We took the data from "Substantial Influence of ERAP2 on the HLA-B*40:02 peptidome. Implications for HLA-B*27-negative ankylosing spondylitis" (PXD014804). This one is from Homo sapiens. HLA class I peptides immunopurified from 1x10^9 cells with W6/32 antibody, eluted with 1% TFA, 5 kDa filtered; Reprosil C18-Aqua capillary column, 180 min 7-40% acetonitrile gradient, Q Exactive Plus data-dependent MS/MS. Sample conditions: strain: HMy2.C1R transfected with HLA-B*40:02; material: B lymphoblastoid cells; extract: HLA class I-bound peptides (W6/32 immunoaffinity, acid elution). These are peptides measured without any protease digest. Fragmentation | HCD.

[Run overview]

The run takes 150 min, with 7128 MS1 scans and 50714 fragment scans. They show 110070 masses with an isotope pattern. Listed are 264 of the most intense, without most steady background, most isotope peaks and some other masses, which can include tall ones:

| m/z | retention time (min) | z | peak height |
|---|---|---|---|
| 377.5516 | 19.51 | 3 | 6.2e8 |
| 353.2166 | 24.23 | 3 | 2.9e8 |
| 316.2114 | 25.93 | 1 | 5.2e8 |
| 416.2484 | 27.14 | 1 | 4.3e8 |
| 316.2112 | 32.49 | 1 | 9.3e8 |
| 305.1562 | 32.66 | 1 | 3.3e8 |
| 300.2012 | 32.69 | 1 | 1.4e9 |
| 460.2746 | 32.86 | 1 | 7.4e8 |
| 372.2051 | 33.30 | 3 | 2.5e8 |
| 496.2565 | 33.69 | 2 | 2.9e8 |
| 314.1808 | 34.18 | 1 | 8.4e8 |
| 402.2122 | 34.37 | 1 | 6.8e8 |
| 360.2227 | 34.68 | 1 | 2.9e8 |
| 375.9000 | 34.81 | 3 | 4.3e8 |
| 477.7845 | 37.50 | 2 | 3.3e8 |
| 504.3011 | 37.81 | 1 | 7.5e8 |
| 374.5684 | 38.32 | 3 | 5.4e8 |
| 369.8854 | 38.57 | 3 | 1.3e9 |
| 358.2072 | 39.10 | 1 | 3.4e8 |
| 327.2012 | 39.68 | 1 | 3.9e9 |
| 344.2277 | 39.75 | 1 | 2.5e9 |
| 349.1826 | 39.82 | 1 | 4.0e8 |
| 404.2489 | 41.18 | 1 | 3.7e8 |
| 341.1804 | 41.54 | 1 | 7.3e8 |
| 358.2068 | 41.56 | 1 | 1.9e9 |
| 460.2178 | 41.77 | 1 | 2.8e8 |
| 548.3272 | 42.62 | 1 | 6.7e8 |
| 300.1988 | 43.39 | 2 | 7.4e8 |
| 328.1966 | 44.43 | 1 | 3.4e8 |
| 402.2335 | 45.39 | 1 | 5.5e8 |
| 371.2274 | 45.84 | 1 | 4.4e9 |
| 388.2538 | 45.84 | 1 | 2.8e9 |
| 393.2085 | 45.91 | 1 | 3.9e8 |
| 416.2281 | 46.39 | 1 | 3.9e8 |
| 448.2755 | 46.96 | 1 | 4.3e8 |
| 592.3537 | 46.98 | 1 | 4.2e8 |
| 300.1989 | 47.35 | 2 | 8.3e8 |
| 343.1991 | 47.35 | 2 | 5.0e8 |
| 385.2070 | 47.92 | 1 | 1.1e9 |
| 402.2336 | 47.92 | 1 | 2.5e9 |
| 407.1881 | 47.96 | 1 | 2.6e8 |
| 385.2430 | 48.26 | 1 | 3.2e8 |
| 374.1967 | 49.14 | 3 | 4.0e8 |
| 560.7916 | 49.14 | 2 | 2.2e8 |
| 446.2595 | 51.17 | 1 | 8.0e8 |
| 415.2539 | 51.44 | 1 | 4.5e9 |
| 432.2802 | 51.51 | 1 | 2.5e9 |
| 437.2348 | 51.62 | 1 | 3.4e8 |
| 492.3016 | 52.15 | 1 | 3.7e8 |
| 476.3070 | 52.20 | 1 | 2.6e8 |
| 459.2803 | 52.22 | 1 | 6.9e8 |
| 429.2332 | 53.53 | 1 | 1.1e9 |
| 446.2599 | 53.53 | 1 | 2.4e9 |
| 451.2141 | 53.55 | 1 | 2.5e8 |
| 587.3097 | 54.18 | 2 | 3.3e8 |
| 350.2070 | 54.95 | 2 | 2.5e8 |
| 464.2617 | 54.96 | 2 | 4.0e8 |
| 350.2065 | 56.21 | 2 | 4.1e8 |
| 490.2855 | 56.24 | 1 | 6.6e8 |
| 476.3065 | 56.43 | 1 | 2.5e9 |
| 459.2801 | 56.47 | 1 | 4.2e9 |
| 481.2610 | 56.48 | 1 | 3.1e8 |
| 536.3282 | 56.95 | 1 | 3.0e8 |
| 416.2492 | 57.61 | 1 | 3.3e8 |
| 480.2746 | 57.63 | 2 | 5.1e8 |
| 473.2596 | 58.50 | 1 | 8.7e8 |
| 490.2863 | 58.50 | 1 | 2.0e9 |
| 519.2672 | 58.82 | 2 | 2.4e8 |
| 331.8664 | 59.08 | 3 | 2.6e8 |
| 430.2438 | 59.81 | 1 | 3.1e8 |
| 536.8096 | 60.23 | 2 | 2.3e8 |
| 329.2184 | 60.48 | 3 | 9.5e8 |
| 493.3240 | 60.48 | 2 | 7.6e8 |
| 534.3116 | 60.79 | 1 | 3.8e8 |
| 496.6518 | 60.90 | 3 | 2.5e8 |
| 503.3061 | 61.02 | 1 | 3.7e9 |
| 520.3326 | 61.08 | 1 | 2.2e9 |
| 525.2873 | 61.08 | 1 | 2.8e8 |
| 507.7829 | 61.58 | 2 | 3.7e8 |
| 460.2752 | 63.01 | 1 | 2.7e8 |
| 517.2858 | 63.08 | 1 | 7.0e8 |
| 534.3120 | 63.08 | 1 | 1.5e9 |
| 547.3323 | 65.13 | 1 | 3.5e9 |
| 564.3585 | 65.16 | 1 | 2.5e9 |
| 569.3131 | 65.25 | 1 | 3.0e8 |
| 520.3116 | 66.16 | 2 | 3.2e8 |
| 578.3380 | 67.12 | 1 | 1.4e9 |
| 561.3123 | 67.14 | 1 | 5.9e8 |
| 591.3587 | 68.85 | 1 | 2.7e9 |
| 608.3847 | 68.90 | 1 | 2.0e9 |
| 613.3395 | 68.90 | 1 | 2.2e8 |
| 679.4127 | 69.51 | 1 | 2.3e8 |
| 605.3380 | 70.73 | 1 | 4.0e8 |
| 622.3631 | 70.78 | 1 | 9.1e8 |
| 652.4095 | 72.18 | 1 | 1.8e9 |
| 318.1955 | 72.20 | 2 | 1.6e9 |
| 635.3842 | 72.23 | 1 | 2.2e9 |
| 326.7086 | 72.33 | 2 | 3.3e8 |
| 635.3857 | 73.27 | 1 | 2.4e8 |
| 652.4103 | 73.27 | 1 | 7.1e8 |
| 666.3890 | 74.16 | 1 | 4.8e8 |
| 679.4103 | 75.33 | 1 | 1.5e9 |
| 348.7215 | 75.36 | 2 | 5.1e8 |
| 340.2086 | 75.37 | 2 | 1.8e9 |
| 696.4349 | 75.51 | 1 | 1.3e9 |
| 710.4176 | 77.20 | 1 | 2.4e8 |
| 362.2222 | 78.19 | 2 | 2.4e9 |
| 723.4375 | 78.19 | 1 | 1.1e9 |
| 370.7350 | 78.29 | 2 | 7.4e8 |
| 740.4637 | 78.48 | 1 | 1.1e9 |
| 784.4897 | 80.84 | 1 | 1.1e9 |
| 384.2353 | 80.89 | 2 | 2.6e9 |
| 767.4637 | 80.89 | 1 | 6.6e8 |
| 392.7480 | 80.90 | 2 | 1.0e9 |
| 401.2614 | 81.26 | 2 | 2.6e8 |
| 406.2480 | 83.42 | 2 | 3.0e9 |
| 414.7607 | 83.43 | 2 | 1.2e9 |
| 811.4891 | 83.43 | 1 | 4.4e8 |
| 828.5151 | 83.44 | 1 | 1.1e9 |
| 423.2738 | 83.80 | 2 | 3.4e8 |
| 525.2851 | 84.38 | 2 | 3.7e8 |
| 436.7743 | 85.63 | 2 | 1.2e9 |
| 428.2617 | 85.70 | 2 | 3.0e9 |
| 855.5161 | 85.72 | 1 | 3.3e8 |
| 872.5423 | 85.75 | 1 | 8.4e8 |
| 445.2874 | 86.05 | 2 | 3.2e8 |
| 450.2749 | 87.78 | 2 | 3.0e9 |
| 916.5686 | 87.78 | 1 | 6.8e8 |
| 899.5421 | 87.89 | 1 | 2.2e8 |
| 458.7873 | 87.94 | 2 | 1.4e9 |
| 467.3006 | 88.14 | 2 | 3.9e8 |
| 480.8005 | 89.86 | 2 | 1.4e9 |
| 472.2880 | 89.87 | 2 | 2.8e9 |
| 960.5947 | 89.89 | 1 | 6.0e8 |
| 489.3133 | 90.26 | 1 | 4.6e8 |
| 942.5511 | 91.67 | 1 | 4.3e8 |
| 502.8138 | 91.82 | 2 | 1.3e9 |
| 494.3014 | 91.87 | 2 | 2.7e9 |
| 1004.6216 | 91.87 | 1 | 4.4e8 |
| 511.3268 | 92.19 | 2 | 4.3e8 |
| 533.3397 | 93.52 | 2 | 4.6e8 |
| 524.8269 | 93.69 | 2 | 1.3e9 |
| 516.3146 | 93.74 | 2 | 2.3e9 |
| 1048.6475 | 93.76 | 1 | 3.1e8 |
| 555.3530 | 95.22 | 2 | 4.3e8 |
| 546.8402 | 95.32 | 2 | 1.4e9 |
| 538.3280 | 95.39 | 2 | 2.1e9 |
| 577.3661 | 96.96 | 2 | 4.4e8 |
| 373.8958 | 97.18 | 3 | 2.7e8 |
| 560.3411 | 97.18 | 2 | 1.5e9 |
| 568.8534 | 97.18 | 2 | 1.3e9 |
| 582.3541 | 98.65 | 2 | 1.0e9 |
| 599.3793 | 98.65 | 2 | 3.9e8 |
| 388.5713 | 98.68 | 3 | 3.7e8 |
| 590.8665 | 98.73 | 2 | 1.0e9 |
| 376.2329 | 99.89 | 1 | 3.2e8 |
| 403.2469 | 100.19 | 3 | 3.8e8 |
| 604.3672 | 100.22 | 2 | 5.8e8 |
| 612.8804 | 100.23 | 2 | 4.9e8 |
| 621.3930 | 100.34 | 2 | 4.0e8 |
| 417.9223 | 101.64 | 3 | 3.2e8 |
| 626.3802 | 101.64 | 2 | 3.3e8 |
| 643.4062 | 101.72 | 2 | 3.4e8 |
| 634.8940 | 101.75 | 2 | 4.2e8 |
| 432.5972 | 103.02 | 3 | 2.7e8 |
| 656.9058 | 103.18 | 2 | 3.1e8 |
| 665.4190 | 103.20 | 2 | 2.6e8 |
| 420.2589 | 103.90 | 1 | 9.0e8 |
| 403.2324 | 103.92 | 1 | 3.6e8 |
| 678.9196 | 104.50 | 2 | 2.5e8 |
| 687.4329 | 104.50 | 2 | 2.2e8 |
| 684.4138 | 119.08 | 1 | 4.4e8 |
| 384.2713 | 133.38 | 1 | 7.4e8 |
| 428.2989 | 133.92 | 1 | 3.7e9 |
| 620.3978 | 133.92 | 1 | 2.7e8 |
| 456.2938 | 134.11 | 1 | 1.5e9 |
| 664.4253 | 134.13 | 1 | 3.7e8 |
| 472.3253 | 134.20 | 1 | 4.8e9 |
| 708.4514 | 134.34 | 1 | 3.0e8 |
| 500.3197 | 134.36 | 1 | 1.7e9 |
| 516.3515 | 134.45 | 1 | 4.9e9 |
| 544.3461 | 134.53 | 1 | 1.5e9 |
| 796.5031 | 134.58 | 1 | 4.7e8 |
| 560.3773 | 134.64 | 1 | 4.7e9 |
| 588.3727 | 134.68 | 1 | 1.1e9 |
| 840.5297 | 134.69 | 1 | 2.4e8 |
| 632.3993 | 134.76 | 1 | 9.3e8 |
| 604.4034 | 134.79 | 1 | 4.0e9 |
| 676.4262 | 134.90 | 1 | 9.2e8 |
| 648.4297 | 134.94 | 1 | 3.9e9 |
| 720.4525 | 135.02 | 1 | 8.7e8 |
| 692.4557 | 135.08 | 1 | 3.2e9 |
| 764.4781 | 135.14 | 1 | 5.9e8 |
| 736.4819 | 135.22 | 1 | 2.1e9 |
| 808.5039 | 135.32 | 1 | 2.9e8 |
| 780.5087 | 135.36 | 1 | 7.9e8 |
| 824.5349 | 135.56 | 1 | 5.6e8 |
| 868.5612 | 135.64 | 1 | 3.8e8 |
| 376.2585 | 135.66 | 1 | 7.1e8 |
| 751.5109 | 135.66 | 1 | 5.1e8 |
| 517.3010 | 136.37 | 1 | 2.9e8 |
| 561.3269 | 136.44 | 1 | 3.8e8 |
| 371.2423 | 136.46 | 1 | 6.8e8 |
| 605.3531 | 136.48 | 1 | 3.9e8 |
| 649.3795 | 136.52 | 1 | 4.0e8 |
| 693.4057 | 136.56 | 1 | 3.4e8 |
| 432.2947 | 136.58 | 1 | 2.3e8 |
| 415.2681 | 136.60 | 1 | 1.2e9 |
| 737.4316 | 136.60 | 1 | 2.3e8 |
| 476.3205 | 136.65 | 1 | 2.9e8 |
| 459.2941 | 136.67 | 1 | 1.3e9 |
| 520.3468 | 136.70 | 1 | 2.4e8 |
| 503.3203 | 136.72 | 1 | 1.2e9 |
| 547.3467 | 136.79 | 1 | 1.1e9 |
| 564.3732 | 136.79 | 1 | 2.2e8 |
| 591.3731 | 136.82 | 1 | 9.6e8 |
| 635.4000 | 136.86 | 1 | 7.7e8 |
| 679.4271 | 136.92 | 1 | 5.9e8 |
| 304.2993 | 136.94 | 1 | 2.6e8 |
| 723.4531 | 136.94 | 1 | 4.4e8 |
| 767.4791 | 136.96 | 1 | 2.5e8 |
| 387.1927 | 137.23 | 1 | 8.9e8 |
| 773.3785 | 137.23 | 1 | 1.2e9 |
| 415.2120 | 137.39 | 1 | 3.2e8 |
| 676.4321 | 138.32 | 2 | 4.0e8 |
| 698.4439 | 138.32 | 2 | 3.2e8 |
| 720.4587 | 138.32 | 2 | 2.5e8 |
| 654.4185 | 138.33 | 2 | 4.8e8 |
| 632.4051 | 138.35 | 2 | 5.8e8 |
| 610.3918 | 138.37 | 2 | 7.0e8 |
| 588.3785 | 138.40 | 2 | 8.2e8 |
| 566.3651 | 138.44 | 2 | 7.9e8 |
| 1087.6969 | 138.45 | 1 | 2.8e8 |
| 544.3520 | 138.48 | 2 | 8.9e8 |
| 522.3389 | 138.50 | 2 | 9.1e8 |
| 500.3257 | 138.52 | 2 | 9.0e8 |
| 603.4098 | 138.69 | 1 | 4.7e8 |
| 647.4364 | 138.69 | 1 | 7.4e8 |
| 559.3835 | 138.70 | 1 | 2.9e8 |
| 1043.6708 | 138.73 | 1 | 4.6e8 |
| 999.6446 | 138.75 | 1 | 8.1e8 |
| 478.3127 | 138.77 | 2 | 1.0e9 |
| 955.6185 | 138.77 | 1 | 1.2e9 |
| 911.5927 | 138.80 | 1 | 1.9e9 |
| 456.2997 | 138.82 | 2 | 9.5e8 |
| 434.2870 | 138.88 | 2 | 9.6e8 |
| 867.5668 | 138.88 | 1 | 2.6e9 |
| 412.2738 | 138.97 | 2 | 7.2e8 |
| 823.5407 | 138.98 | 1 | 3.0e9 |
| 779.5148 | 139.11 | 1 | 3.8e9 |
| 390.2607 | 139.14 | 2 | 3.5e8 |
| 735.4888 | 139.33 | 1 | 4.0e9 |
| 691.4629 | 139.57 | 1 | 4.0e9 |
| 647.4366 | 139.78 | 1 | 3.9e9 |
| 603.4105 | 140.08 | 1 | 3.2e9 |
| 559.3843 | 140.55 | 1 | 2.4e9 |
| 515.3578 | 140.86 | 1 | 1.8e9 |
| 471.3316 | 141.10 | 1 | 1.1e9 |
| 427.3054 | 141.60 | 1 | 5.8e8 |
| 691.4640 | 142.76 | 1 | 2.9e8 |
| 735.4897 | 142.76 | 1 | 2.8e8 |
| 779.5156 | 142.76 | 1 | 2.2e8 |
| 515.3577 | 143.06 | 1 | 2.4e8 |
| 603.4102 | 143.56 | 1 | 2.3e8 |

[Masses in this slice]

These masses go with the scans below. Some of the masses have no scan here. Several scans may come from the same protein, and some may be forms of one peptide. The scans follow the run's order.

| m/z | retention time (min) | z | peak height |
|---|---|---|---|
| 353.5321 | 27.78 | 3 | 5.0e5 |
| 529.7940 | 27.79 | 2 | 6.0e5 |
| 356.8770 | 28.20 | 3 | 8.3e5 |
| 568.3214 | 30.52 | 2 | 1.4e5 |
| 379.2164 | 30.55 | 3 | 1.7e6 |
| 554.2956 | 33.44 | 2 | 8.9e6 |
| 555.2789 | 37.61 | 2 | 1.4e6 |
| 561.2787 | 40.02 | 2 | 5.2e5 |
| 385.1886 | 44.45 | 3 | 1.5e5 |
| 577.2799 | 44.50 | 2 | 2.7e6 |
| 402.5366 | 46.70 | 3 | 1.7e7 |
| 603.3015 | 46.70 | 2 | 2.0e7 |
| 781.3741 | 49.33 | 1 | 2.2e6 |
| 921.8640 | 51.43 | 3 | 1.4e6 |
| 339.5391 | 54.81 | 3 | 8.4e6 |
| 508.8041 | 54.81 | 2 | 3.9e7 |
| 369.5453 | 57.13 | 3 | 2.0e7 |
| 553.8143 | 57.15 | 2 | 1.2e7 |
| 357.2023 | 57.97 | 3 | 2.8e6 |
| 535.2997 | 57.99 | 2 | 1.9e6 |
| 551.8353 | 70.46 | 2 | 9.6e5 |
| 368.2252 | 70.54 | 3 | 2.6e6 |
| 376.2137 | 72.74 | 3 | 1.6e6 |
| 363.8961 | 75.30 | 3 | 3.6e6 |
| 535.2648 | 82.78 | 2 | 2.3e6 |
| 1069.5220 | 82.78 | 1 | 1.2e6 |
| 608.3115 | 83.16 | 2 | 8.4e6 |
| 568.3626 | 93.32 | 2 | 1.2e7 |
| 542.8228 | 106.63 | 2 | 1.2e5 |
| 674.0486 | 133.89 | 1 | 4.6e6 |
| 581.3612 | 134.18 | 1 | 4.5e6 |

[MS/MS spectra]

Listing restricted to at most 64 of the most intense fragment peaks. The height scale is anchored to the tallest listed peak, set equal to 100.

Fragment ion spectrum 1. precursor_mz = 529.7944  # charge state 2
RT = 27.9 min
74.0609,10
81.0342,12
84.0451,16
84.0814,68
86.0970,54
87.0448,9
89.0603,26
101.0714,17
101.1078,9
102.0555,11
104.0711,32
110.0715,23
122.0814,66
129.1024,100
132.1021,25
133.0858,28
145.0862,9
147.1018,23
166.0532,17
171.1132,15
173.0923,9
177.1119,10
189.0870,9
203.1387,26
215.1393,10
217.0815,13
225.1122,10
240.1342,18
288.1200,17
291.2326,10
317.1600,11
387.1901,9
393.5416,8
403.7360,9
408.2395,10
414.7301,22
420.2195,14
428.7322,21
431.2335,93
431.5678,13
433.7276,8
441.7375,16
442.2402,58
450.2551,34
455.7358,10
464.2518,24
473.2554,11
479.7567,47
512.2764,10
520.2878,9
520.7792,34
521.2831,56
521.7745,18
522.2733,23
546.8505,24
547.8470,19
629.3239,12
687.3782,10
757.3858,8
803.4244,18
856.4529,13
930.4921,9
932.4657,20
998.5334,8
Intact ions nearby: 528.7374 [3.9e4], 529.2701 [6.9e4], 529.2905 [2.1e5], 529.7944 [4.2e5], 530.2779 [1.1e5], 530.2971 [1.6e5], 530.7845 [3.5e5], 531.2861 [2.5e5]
Possible peptides:
1) KEENKQVAL, probability 0.95
Annotated peaks: Imm-K-NH3 (84.0814), precursor-NH3++ (521.2831), Imm-L/I (86.0970), y2 (203.1387), y1 (132.1021), b8++ (464.2518), b7++ (428.7322), b2-H2O (240.1342), Imm-Q (101.0714), Imm-E-H2O (84.0451), b7-NH3++ (420.2195), b7 (856.4529), b5 (629.3239), Imm-E (102.0555), b8-NH3++ (455.7358), a1 (101.1078), y8 (930.4921), b3 (387.1901), b6 (757.3858)

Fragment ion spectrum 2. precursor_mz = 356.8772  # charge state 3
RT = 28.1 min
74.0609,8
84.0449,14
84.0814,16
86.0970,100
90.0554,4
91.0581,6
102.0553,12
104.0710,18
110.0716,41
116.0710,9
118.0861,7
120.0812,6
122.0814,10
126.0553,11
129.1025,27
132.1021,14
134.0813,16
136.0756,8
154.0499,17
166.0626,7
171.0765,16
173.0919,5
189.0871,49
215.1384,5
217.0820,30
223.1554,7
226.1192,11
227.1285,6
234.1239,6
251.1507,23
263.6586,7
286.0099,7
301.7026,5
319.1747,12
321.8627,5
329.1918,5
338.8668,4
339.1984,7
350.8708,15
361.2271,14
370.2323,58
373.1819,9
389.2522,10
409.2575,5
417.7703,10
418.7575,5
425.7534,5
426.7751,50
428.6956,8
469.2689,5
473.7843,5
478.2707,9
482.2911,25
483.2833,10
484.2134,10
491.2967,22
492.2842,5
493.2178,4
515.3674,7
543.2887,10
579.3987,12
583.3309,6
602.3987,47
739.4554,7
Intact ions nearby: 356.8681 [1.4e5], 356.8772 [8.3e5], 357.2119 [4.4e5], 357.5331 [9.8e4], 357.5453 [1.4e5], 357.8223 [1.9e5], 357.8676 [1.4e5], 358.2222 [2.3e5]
Possible peptides:
1) SELHSVRKL, probability 0.99
Annotated peaks: Imm-L/I (86.0970), y6++ (370.2323), y7++ (426.7751), a2 (189.0871), y5 (602.3987), Imm-H (110.0716), b2 (217.0820), y8-H2O++ (482.2911), int(LH) (251.1507), y8++ (491.2967), Imm-K-NH3 (84.0814), precursor-H2O+++ (350.8708), y6-H2O++ (361.2271), y1 (132.1021), Imm-E-H2O (84.0449), Imm-E (102.0553), y7-H2O++ (417.7703), y6 (739.4554), y4 (515.3674), int(LH-CO) (223.1554), b8++ (469.2689), y5++ (301.7026)

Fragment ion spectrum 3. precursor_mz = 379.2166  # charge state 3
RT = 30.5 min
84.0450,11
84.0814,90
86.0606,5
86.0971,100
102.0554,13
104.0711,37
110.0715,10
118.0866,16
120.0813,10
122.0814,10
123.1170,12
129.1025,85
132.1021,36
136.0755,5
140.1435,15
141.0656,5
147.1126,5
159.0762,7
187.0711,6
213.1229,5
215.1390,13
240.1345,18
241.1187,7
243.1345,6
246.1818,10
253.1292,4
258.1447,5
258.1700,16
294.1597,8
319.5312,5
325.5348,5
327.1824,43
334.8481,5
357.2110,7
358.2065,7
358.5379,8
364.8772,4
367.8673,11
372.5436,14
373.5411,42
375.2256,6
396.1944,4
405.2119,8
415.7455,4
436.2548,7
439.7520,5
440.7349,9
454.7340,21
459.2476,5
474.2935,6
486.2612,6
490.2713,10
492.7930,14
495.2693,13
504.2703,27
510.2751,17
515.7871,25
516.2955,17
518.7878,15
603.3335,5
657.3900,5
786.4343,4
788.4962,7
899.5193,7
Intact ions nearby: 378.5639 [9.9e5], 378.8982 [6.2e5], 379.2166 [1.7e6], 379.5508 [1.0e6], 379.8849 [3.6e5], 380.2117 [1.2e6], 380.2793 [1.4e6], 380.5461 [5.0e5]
Possible peptides:
1) KEFKEVEKV, probability 0.99
Annotated peaks: Imm-K-NH3 (84.0814), precursor-NH3+++ (373.5411), y8++ (504.2703), b2-H2O (240.1345), y1 (118.0866), y8-H2O++ (495.2693), Imm-E (102.0554), Imm-E-H2O (84.0450), Imm-F (120.0813), y2 (246.1818), b3 (405.2119), y3-H2O (357.2110), b2-NH3 (241.1187), y3 (375.2256), y4 (474.2935), y7++ (439.7520), y5 (603.3335), b2 (258.1447)

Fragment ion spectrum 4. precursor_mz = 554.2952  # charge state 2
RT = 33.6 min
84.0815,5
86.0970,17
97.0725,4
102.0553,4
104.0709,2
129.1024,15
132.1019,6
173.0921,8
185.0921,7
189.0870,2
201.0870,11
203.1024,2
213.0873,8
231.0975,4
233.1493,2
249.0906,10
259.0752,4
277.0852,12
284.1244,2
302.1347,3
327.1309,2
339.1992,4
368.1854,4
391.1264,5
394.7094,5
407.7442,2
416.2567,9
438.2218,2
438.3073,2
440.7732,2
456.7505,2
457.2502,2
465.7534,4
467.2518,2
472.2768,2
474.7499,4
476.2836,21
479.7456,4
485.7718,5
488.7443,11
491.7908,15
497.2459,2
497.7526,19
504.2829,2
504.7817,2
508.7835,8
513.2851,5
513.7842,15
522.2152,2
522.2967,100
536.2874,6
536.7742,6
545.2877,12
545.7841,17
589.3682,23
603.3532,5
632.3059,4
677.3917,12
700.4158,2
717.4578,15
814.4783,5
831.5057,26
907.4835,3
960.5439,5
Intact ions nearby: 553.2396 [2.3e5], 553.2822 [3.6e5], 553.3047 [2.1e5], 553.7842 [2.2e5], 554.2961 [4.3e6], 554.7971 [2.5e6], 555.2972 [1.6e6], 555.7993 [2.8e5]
Possible peptides:
1) M[Oxidation]ENKIRSTL, probability 0.99
Annotated peaks: precursor-CH4SO++ (522.2967), y7 (831.5057), y5 (589.3682), y4 (476.2836), Imm-L/I (86.0970), precursor-NH3++ (545.7841), y6 (717.4578), precursor-H2O++ (545.2877), b2 (277.0852), b8++ (488.7443), a2 (249.0906), y7++ (416.2567), b2-CH4SO (213.0873), y1 (132.1019), b6++ (394.7094), y8 (960.5439), Imm-K-NH3 (84.0815), y7-NH3 (814.4783), b3 (391.1264), b5 (632.3059), Imm-E (102.0553), b2-H2O (259.0752), b8-H2O++ (479.7456), int(ST) (189.0870), y2 (233.1493), y7-NH3++ (407.7442), b7++ (438.2218), b3-CH4SO (327.1309)

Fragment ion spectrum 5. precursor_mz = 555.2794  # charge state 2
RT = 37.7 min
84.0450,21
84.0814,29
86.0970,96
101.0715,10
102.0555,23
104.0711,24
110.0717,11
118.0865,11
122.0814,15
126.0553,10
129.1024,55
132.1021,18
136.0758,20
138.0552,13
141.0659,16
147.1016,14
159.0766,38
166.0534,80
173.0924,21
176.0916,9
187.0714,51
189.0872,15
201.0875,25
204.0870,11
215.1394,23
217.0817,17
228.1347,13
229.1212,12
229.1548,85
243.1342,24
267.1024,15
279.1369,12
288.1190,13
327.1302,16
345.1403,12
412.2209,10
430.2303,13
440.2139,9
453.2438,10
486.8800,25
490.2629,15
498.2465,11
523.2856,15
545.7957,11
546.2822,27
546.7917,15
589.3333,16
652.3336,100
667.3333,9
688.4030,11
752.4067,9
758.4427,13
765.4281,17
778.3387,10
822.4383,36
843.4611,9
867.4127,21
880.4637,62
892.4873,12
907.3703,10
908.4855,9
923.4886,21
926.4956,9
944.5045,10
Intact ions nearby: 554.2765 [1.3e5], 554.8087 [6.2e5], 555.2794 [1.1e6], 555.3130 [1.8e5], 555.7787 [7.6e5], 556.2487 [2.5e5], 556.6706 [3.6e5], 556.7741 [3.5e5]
Possible peptides:
1) GETGLGKSTLM[Oxidation], probability 0.50
2) GETGIGKSTLM[Oxidation], probability 0.50
These differ only by I and L, which have the same mass.
Annotated peaks (top candidate): y6 (652.3336), Imm-L/I (86.0970), y1 (166.0534), b2 (187.0714), a2 (159.0766), y8 (822.4383), Imm-K-NH3 (84.0814), Imm-E (102.0555), y2-CH4SO (215.1394), Imm-E-H2O (84.0450), y9 (923.4886), b4-H2O (327.1302), b3 (288.1190), int(GLG) (228.1347), y8-CH4SO (758.4427), y2 (279.1369), b4 (345.1403), b10 (944.5045), y9-H2O++ (453.2438), b5-H2O (440.2139), b10-H2O (926.4956)

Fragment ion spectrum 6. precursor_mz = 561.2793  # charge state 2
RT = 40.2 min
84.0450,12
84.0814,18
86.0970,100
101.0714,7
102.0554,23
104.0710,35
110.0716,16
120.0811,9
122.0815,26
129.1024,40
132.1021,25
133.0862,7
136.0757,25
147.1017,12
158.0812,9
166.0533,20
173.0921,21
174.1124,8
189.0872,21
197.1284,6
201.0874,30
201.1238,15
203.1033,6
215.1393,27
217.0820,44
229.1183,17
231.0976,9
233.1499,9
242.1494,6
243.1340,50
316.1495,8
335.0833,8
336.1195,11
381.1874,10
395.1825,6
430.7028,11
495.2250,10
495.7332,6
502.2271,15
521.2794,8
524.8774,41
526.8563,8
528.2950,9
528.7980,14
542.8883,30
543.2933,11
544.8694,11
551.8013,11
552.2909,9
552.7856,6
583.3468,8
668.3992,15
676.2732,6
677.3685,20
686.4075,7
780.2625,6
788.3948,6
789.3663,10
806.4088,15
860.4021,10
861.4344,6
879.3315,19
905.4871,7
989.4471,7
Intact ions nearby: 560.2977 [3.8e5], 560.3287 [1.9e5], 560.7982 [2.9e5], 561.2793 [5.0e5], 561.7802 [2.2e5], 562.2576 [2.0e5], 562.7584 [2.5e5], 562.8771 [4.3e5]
Possible peptides:
1) SEVEGVKNIM[Oxidation], probability 0.99
Annotated peaks: Imm-L/I (86.0970), b2 (217.0820), y2-CH4SO (215.1393), Imm-E (102.0554), a2 (189.0872), y1 (166.0533), y6 (677.3685), Imm-K-NH3 (84.0814), y7 (806.4088), Imm-E-H2O (84.0450), y7-NH3 (789.3663), b3 (316.1495), y4 (521.2794), y8 (905.4871), y7-H2O (788.3948)

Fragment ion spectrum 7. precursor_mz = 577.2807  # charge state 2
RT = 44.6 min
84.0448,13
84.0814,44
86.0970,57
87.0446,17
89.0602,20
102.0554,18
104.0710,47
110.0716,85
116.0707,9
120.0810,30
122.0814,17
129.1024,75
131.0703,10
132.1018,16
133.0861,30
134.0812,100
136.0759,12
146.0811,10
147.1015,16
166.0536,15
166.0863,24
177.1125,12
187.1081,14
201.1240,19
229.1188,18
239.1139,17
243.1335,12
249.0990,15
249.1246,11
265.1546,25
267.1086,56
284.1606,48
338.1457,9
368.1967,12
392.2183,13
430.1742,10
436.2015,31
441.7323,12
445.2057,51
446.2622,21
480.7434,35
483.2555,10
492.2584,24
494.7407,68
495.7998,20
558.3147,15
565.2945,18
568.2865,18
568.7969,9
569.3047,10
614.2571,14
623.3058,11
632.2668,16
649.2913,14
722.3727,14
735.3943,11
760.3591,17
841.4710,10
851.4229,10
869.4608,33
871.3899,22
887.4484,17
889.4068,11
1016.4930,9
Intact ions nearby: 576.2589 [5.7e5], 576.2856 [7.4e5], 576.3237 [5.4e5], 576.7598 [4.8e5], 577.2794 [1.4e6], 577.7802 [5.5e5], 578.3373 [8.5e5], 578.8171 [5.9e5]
Possible peptides:
1) HEYTTKEVF, probability 0.99
Annotated peaks: Imm-H (110.0716), b8++ (494.7407), b2 (267.1086), b7++ (445.2057), Imm-K-NH3 (84.0814), b7-H2O++ (436.2015), Imm-F (120.0810), y2 (265.1546), y1 (166.0863), b7-H2O (871.3899), Imm-E (102.0554), y7 (887.4484), a2 (239.1139), b6 (760.3591), b5 (632.2668), b2-H2O (249.0990), b5-H2O (614.2571), Imm-E-H2O (84.0448), Imm-Y (136.0759), b7 (889.4068), b3 (430.1742), y8 (1016.4930)

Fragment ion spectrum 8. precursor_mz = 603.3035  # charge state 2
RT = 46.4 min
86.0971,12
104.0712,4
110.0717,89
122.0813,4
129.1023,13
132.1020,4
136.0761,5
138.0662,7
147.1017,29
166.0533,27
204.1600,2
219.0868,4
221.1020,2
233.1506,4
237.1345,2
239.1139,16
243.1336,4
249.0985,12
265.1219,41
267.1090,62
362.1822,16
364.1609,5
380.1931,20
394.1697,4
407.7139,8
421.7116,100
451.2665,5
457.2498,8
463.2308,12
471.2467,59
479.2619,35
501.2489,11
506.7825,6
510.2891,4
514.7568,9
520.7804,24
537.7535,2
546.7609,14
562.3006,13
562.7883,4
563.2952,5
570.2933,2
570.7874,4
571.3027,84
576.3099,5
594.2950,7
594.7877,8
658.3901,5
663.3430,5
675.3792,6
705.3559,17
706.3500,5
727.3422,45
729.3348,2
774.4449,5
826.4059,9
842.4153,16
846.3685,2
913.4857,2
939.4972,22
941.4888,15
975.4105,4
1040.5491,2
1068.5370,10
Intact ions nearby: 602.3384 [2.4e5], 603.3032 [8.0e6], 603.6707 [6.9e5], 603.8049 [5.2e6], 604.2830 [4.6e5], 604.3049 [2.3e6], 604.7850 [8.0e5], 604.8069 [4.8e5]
Possible peptides:
1) HELVPEHVVM[Oxidation], probability 0.99
Annotated peaks: b7++ (421.7116), Imm-H (110.0717), precursor-CH4SO++ (571.3027), b2 (267.1090), b8++ (471.2467), y6 (727.3422), y2 (265.1219), b4 (479.2619), y1 (166.0533), b9++ (520.7804), y8 (939.4972), b3 (380.1931), b6 (705.3559), a2 (239.1139), b7 (842.4153), b3-H2O (362.1822), b8 (941.4888), int(PEHVV) (562.3006), int(VPEH) (463.2308), Imm-L/I (86.0971), b2-H2O (249.0985), y4 (501.2489), y9 (1068.5370), y7 (826.4059), precursor-NH3++ (594.7877), precursor-H2O++ (594.2950), a4 (451.2665), int(PEH) (364.1609), y6-CH4SO (663.3430), b5 (576.3099), int(EL) (243.1336), a8 (913.4857), b9 (1040.5491), int(HV) (237.1345)

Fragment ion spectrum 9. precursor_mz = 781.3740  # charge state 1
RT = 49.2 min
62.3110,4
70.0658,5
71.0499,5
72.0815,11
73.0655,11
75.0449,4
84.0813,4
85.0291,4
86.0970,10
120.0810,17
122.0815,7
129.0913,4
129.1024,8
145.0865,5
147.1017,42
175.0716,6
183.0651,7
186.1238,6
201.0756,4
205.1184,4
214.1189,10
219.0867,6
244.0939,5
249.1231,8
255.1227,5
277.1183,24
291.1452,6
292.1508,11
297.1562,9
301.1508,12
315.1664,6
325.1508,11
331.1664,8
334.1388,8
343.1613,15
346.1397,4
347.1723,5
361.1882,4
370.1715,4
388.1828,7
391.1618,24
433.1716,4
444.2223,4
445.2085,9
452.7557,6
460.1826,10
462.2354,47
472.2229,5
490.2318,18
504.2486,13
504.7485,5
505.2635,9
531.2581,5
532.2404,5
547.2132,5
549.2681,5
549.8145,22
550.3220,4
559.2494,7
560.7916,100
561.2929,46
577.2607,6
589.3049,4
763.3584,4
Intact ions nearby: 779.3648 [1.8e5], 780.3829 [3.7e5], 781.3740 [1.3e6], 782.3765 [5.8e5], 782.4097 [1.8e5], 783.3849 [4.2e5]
Possible peptides:
1) FEGGVSSV, probability 0.99
Annotated peaks: a5 (462.2354), b2 (277.1183), b4 (391.1618), b5 (490.2318), Imm-F (120.0810), int(EGGV) (343.1613), int(GGVS) (301.1508), y3 (292.1508), Imm-V (72.0815), int(GGV) (214.1189), y6 (505.2635), a2 (249.1231), b3 (334.1388), b6-H2O (559.2494), b6 (577.2607), b5-H2O (472.2229), a6 (549.2681), int(EGG) (244.0939), precursor-H2O (763.3584), y2 (205.1184)

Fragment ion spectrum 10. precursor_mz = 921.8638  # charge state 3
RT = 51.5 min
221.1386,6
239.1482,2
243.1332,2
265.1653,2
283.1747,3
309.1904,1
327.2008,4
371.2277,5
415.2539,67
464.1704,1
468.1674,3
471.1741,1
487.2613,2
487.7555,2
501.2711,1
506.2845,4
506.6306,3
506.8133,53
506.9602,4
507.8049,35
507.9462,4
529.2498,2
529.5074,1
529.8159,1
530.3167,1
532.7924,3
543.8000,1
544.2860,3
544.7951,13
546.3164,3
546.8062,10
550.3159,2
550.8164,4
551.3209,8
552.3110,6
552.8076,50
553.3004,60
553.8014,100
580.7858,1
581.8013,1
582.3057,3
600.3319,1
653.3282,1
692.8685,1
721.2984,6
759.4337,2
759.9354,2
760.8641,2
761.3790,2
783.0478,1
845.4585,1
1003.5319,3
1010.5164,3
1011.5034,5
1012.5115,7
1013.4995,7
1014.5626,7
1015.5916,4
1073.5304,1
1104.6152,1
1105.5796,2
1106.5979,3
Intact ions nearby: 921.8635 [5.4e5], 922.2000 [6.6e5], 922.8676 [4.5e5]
Possible peptides: no reliable match

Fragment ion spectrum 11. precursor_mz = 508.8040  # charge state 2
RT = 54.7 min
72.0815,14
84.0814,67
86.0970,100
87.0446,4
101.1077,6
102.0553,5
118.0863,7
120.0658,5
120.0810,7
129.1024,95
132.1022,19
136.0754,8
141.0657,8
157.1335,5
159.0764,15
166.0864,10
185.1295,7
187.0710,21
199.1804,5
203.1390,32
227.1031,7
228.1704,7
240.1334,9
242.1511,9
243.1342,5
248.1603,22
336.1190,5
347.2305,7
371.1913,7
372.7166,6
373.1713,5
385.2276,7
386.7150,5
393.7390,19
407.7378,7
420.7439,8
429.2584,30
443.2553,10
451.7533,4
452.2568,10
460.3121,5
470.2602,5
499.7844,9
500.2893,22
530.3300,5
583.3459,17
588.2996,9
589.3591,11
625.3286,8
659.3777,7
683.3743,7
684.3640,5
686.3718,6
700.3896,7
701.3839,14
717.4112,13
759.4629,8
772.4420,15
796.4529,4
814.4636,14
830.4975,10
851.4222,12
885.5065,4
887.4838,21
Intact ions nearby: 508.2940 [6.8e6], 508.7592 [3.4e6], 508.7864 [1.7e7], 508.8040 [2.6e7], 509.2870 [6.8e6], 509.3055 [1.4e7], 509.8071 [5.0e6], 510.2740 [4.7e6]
Possible peptides:
1) KEDSKLIAL, probability 0.99
Annotated peaks: Imm-L/I (86.0970), Imm-K-NH3 (84.0814), y2 (203.1390), precursor-NH3++ (500.2893), y1 (132.1022), b6 (701.3839), b7 (814.4636), b8++ (443.2553), b2-H2O (240.1334), b5 (588.2996), y7 (759.4629), y2-H2O (185.1295), b7++ (407.7378), b6-H2O (683.3743), a1 (101.1077), b6-NH3 (684.3640), Imm-E (102.0553), b3 (373.1713), b7-H2O (796.4529), b8 (885.5065)
Probably mixed in: GEIQEIVKT, charge 2, m/z 508.79; its peaks: y1 (120.0658), b2 (187.0710), y2 (248.1603), y3 (347.2305), y4 (460.3121), y5 (589.3591), y6 (717.4112), y7 (830.4975)

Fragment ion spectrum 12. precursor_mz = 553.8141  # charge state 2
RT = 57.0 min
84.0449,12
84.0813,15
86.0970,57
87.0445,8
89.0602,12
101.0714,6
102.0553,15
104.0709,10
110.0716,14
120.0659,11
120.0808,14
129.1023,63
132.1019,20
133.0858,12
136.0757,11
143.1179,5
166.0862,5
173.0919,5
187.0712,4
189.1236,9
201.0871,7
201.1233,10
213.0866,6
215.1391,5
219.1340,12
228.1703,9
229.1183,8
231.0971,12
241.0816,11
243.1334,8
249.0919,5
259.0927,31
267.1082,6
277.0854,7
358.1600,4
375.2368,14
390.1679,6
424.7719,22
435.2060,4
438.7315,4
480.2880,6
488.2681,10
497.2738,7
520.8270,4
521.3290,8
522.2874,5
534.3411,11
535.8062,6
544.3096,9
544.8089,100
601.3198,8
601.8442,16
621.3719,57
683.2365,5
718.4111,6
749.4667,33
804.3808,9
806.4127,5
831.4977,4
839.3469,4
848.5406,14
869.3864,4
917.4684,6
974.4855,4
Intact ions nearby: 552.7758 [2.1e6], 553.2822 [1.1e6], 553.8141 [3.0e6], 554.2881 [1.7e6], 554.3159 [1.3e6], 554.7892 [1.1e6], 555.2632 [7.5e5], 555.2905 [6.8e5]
Possible peptides:
1) EEVKSFRVL, probability 0.99
Annotated peaks: precursor-H2O++ (544.8089), Imm-L/I (86.0970), y5 (621.3719), y6 (749.4667), b2 (259.0927), y7++ (424.7719), y1 (132.1019), a1 (102.0553), Imm-K-NH3 (84.0813), y6++ (375.2368), Imm-F (120.0808), y7 (848.5406), a2 (231.0971), Imm-E-H2O (84.0449), y4 (534.3411), b2-H2O (241.0816), int(EV-CO) (201.1233), b8++ (488.2681), int(VK) (228.1703), int(EV) (229.1183), y8-H2O++ (480.2880), b7++ (438.7315), b3 (358.1600)

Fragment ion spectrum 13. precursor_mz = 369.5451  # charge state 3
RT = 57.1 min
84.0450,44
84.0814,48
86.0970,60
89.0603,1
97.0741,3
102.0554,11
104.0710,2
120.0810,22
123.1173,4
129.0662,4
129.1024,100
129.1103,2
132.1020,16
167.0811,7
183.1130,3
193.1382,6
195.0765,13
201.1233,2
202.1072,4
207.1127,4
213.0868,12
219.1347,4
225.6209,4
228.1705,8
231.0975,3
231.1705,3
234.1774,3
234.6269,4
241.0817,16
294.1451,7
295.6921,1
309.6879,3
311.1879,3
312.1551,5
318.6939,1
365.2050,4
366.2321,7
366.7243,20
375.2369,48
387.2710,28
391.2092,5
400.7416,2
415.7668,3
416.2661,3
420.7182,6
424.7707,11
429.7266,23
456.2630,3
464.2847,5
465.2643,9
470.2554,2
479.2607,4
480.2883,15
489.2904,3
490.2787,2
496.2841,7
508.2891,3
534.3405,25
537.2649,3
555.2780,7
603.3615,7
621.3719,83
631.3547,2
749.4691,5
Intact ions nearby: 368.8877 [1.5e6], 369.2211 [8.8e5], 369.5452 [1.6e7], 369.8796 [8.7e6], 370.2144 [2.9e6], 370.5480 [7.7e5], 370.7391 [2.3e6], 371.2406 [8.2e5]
The same neutral mass as scan 12, in a different charge state and at about the same time. The peaks in common include scan 12's y1, y4, y5, y6, y6++ and y7++.
Possible peptides:
1) EEVKSFRVL, probability 0.99
Annotated peaks: y5 (621.3719), Imm-L/I (86.0970), Imm-K-NH3 (84.0814), y6++ (375.2369), Imm-E-H2O (84.0450), y3 (387.2710), y4 (534.3405), b7-H2O++ (429.7266), Imm-F (120.0810), y6-NH3++ (366.7243), b2-H2O (241.0817), y1 (132.1020), y8-H2O++ (480.2883), y7++ (424.7707), a1 (102.0554), int(VK) (228.1705), y5-H2O (603.3615), b5-H2O (555.2780), y6-H2O++ (366.2321), int(SFR) (391.2092), y6 (749.4691), b4-H2O++ (234.6269), b8-H2O++ (479.2607), y7-H2O++ isotope (416.2661), a2 (231.0975), y7-H2O++ (415.7668), y2 (231.1705), y5++ (311.1879), y8++ (489.2904), int(SFRV) (490.2787)

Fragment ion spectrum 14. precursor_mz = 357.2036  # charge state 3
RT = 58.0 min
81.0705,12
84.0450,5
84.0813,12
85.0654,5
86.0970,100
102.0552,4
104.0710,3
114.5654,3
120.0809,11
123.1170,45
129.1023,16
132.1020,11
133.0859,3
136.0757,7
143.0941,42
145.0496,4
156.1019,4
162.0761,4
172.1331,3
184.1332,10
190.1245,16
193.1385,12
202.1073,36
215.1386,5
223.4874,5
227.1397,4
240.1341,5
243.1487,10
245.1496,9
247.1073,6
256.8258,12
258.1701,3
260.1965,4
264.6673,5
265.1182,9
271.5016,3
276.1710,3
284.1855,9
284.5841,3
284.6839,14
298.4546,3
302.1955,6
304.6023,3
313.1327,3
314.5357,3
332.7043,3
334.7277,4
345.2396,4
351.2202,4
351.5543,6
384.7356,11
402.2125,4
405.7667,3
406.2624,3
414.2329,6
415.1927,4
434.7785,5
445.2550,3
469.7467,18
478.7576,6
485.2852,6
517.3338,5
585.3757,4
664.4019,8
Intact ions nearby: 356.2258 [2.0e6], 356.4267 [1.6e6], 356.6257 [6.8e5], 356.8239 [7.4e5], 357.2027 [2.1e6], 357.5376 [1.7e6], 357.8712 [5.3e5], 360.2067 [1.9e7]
Possible peptides:
1) IEYFKEKL, probability 0.99
Annotated peaks: Imm-L/I (86.0970), Imm-K-NH3 (84.0813), Imm-F (120.0809), y1 (132.1020), y5 (664.4019), Imm-Y (136.0757), y7++ (478.7576), y6++ (414.2329), y4 (517.3338), Imm-E-H2O (84.0450), a2 (215.1386), y2 (260.1965), Imm-E (102.0552), y5++ (332.7043)

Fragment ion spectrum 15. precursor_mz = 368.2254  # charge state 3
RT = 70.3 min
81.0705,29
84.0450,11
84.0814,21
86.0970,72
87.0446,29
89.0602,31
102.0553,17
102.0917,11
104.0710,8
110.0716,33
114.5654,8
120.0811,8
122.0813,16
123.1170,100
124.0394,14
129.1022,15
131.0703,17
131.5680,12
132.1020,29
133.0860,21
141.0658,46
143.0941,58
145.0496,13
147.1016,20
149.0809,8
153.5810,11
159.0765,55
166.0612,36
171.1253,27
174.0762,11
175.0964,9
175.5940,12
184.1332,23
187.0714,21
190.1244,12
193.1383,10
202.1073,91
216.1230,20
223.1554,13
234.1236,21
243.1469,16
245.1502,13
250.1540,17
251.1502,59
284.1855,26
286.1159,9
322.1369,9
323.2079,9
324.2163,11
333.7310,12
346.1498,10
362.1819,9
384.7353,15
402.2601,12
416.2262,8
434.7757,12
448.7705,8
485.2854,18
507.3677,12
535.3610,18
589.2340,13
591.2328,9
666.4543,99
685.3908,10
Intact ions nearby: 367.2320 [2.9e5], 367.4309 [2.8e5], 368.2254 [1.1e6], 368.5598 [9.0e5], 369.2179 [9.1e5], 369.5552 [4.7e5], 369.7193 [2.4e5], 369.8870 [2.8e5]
Possible peptides:
1) GEIHPPKLVL, probability 0.90
Annotated peaks: y6 (666.4543), Imm-L/I (86.0970), a2 (159.0765), Imm-H (110.0716), y1 (132.1020), Imm-K-NH3 (84.0814), b2 (187.0714), int(PPKLV) (535.3610), Imm-E (102.0553), y7++ (402.2601), y6++ (333.7310), Imm-E-H2O (84.0450), int(PPK) (323.2079)

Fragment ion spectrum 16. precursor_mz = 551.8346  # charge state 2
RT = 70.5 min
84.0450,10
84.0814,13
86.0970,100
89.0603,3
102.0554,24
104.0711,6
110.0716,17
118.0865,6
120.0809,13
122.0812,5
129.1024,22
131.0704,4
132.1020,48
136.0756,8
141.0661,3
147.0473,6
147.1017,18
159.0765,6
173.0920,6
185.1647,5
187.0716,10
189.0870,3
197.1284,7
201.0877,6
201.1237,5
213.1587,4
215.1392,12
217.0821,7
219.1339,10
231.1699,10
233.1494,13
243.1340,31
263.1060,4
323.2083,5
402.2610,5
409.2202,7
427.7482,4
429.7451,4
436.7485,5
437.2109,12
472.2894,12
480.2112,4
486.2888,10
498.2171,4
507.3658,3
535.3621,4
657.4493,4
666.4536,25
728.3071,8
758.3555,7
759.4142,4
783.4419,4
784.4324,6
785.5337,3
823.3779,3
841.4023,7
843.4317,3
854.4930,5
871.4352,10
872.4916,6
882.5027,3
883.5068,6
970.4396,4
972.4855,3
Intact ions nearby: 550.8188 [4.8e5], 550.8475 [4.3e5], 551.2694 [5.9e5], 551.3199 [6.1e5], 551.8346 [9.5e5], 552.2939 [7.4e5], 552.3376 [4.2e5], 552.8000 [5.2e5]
Same neutral mass as scan 15, at another charge and at about the same time. Shared peaks include scan 15's b2, y1, y6 and y7++.
Possible peptides:
1) GEIHPPKLVL, probability 0.99
Annotated peaks: Imm-L/I (86.0970), y1 (132.1020), int(EI) (243.1340), y6 (666.4536), Imm-E (102.0554), Imm-H (110.0716), Imm-K-NH3 (84.0814), int(EI-CO) (215.1392), b4 (437.2109), b2 (187.0716), Imm-E-H2O (84.0450), b9++ (486.2888), y2 (231.1699), a4 (409.2202), a2 (159.0765), b8 (872.4916), y7++ (402.2610), b8++ (436.7485), b8-H2O (854.4930), int(PPK) (323.2083), b7 (759.4142), int(PPKLV) (535.3621), b8-H2O++ (427.7482), y2-H2O (213.1587)

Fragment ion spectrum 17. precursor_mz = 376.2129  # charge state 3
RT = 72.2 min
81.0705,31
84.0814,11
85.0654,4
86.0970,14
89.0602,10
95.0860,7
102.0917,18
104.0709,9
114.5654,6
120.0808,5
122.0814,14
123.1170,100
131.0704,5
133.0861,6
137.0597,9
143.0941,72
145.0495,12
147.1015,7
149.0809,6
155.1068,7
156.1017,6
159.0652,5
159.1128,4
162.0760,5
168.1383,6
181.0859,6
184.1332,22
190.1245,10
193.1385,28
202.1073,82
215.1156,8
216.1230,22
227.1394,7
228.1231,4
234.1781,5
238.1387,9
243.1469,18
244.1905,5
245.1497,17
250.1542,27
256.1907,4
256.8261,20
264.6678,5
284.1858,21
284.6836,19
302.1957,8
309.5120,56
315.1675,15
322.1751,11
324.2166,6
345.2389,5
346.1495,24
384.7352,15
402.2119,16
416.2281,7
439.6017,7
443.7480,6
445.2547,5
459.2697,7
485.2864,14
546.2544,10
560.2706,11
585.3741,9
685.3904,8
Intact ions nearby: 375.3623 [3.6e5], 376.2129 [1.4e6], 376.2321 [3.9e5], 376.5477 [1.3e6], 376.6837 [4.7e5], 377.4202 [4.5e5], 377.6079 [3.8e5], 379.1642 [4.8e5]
Possible peptides: no peptide assigned

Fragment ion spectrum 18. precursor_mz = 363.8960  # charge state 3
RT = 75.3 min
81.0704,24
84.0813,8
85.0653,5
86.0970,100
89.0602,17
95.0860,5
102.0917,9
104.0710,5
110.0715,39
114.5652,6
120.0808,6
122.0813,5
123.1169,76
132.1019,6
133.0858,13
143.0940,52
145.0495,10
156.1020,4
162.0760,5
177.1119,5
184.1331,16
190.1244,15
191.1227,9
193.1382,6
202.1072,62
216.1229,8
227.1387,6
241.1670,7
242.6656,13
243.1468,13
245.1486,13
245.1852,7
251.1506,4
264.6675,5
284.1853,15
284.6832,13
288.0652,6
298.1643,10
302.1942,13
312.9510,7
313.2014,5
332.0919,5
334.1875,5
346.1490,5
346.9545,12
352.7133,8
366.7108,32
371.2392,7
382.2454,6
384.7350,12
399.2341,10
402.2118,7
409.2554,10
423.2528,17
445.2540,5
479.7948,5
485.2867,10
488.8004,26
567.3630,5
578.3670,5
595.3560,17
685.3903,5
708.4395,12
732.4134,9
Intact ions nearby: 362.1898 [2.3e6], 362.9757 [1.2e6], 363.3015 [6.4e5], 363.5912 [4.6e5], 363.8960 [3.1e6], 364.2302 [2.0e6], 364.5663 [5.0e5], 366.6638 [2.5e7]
Possible peptides:
1) LERLPVHLL, probability 0.99
Annotated peaks: Imm-L/I (86.0970), Imm-H (110.0715), y8++ (488.8004), b7++ (423.2528), b6 (708.4395), b3 (399.2341), a3 (371.2392), y2 (245.1852), y3 (382.2454), y1 (132.1019), y5 (578.3670), b8++ (479.7948), int(PVH) (334.1875)

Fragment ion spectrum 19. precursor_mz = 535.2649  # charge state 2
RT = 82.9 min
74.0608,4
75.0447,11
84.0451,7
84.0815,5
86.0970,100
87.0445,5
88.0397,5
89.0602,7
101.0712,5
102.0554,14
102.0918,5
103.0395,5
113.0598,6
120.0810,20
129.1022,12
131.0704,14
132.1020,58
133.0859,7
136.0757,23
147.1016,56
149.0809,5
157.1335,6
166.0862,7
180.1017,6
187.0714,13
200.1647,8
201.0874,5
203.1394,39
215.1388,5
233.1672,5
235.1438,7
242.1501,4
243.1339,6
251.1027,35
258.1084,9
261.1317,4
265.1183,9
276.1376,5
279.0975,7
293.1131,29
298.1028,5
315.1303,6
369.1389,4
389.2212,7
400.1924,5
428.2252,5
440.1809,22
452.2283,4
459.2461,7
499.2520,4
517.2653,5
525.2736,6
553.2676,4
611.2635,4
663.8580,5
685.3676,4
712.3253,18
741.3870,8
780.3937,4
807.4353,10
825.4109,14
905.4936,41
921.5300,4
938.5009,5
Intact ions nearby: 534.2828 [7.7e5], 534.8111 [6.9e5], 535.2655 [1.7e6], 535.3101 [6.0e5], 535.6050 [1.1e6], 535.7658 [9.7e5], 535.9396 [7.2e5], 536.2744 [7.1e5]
Possible peptides:
1) YEFIQGEAL, probability 0.99
Annotated peaks: Imm-L/I (86.0970), y1 (132.1020), y2 (203.1394), b2 (293.1131), Imm-Y (136.0757), b3 (440.1809), Imm-F (120.0810), Imm-E (102.0554), int(GEA) (258.1084), a2 (265.1183), Imm-E-H2O (84.0451), int(FIQ) (389.2212), int(QGE) (315.1303), a4 (525.2736), y5 (517.2653), Imm-Q (101.0712), b4 (553.2676), y5-H2O (499.2520)

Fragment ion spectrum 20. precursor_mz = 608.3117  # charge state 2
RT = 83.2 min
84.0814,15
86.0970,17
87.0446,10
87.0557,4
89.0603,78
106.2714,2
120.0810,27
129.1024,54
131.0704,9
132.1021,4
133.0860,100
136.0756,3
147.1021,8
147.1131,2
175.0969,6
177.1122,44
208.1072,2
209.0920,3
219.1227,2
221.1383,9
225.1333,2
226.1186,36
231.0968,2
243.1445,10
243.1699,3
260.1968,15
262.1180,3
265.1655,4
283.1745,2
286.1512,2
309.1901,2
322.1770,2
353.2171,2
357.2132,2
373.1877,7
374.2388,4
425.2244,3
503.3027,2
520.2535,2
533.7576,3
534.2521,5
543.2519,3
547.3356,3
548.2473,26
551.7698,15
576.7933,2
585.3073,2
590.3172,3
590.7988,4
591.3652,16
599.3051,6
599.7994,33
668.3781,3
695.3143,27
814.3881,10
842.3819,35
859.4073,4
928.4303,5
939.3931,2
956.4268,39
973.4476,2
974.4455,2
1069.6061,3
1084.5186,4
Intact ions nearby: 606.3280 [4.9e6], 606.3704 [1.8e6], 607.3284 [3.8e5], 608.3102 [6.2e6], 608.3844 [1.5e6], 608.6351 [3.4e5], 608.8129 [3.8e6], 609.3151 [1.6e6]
Possible peptides:
1) REFDFFNKI, probability 0.99
Annotated peaks: b7 (956.4268), b6 (842.3819), precursor-NH3++ (599.7994), b5 (695.3143), Imm-F (120.0810), b4 (548.2473), Imm-L/I (86.0970), Imm-K-NH3 (84.0814), y2 (260.1968), a6 (814.3881), precursor-H2O++ (599.3051), b8-NH3++ (534.2521), a7 (928.4303), y1 (132.1021), y3 (374.2388), b8 (1084.5186), Imm-N (87.0557), y5 (668.3781), y2-NH3 (243.1699), b8-H2O++ (533.7576), b7-NH3 (939.3931), y3-NH3 (357.2132), b2 (286.1512), a4 (520.2535)

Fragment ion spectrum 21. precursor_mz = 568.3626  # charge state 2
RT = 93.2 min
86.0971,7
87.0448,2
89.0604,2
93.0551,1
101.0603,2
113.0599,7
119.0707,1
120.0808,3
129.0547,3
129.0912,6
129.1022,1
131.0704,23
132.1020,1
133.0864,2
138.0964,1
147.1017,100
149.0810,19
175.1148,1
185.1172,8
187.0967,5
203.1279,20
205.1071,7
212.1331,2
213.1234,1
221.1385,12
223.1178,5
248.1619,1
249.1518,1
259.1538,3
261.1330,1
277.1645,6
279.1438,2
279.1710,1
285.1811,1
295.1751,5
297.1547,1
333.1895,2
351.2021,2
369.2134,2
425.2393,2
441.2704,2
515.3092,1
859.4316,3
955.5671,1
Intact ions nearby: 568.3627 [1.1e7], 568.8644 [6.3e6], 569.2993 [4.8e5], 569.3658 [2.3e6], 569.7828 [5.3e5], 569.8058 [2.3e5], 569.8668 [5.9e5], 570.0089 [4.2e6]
Possible peptides: not identified

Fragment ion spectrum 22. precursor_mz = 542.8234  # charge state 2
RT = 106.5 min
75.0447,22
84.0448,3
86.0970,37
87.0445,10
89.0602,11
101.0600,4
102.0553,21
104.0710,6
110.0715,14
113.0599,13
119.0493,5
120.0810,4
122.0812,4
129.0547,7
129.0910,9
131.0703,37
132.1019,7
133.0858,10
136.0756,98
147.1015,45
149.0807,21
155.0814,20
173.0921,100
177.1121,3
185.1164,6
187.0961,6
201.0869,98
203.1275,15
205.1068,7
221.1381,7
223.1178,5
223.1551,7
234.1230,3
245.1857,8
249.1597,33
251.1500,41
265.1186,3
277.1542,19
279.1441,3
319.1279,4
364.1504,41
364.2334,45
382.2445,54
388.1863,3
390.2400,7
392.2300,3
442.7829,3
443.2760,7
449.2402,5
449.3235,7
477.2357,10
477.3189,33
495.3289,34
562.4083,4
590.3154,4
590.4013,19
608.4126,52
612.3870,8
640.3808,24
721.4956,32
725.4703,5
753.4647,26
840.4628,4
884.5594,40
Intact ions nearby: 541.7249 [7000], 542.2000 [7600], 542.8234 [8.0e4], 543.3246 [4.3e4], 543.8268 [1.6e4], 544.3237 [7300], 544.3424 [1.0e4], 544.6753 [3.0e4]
Possible peptides:
1) AEYLILHLI, probability 0.99
Annotated peaks: a2 (173.0921), b2 (201.0869), Imm-Y (136.0756), y3 (382.2445), y5 (608.4126), y3-H2O (364.2334), b3 (364.1504), int(LH) (251.1500), y7 (884.5594), Imm-L/I (86.0970), y4 (495.3289), y4-H2O (477.3189), int(YL-CO) (249.1597), y6 (721.4956), Imm-E (102.0553), int(YL) (277.1542), Imm-H (110.0715), b4 (477.2357), y2 (245.1857), y1 (132.1019), int(YLI) (390.2400), int(LH-CO) (223.1551), a4 (449.2402), b7 (840.4628), b5 (590.3154), y7++ (442.7829), Imm-E-H2O (84.0448)

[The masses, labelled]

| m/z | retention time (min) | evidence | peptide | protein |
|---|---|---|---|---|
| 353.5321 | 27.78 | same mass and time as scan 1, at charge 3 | KEENKQVAL | TOP1MT |
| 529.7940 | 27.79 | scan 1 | KEENKQVAL | TOP1MT |
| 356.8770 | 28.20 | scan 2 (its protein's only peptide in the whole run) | SELHSVRKL | CFAP410 (rests on one peptide) |
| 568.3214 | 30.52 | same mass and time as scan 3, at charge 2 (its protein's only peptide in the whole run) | KEFKEVEKV | FAM228B (rests on one peptide) |
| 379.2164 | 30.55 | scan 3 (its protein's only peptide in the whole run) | KEFKEVEKV | FAM228B (rests on one peptide) |
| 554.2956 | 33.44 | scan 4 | M[Oxidation]ENKIRSTL | CAPZB |
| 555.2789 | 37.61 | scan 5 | GETGLGKSTLM[Oxidation] (I or L uncertain) | SEPTIN6 (or a close relative) |
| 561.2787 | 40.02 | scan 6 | SEVEGVKNIM[Oxidation] | VAMP8 |
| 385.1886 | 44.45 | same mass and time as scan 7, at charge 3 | HEYTTKEVF | TOP1MT |
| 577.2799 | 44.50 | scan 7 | HEYTTKEVF | TOP1MT |
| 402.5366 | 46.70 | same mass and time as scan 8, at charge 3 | HELVPEHVVM[Oxidation] | POLR2E |
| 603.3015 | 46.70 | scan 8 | HELVPEHVVM[Oxidation] | POLR2E |
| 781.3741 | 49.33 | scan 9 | FEGGVSSV | CAPZB |
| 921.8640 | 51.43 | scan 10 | unassigned | - |
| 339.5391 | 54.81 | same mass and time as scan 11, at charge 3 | KEDSKLIAL | USP48 |
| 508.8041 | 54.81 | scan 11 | KEDSKLIAL | USP48 |
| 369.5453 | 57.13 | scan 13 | EEVKSFRVL | ETNK1 |
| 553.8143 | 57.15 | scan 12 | EEVKSFRVL | ETNK1 |
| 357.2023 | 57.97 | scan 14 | IEYFKEKL | MCMBP |
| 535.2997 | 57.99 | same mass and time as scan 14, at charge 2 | IEYFKEKL | MCMBP |
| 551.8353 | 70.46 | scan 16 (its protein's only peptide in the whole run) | GEIHPPKLVL | ZNF148 (rests on one peptide) |
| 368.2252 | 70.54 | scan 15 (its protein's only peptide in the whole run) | GEIHPPKLVL | ZNF148 (rests on one peptide) |
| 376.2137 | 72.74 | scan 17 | unassigned | - |
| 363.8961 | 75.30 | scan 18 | LERLPVHLL | TAGAP |
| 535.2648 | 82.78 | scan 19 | YEFIQGEAL | ETNK1 |
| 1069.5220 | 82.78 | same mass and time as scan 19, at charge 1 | YEFIQGEAL | ETNK1 |
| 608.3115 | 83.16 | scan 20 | REFDFFNKI | PI4KA (or a close relative) |
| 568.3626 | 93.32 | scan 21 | unassigned | - |
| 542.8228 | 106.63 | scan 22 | AEYLILHLI | MCMBP |
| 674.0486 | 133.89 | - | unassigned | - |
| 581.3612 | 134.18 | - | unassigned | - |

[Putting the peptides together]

- Scans 1 and 7: 2 peptides of DNA topoisomerase I, mitochondrial (TOP1MT, Q969P6). These scans cover residues 102-110 and 544-552 of its 601 residues.
- Scans 4 and 9: 2 peptides of F-actin-capping protein subunit beta (CAPZB, P47756). These scans cover residues 112-119 and 220-228 of its 272 residues.
- Scans 12, 13 and 19: 2 peptides of Ethanolamine kinase 1 (ETNK1, Q9HBU6). These scans cover residues 181-189 and 208-216 of its 452 residues.
- Scans 14 and 22: 2 peptides of Mini-chromosome maintenance complex-binding protein (MCMBP, Q9BTE3). These scans cover residues 33-40 and 366-374 of its 642 residues.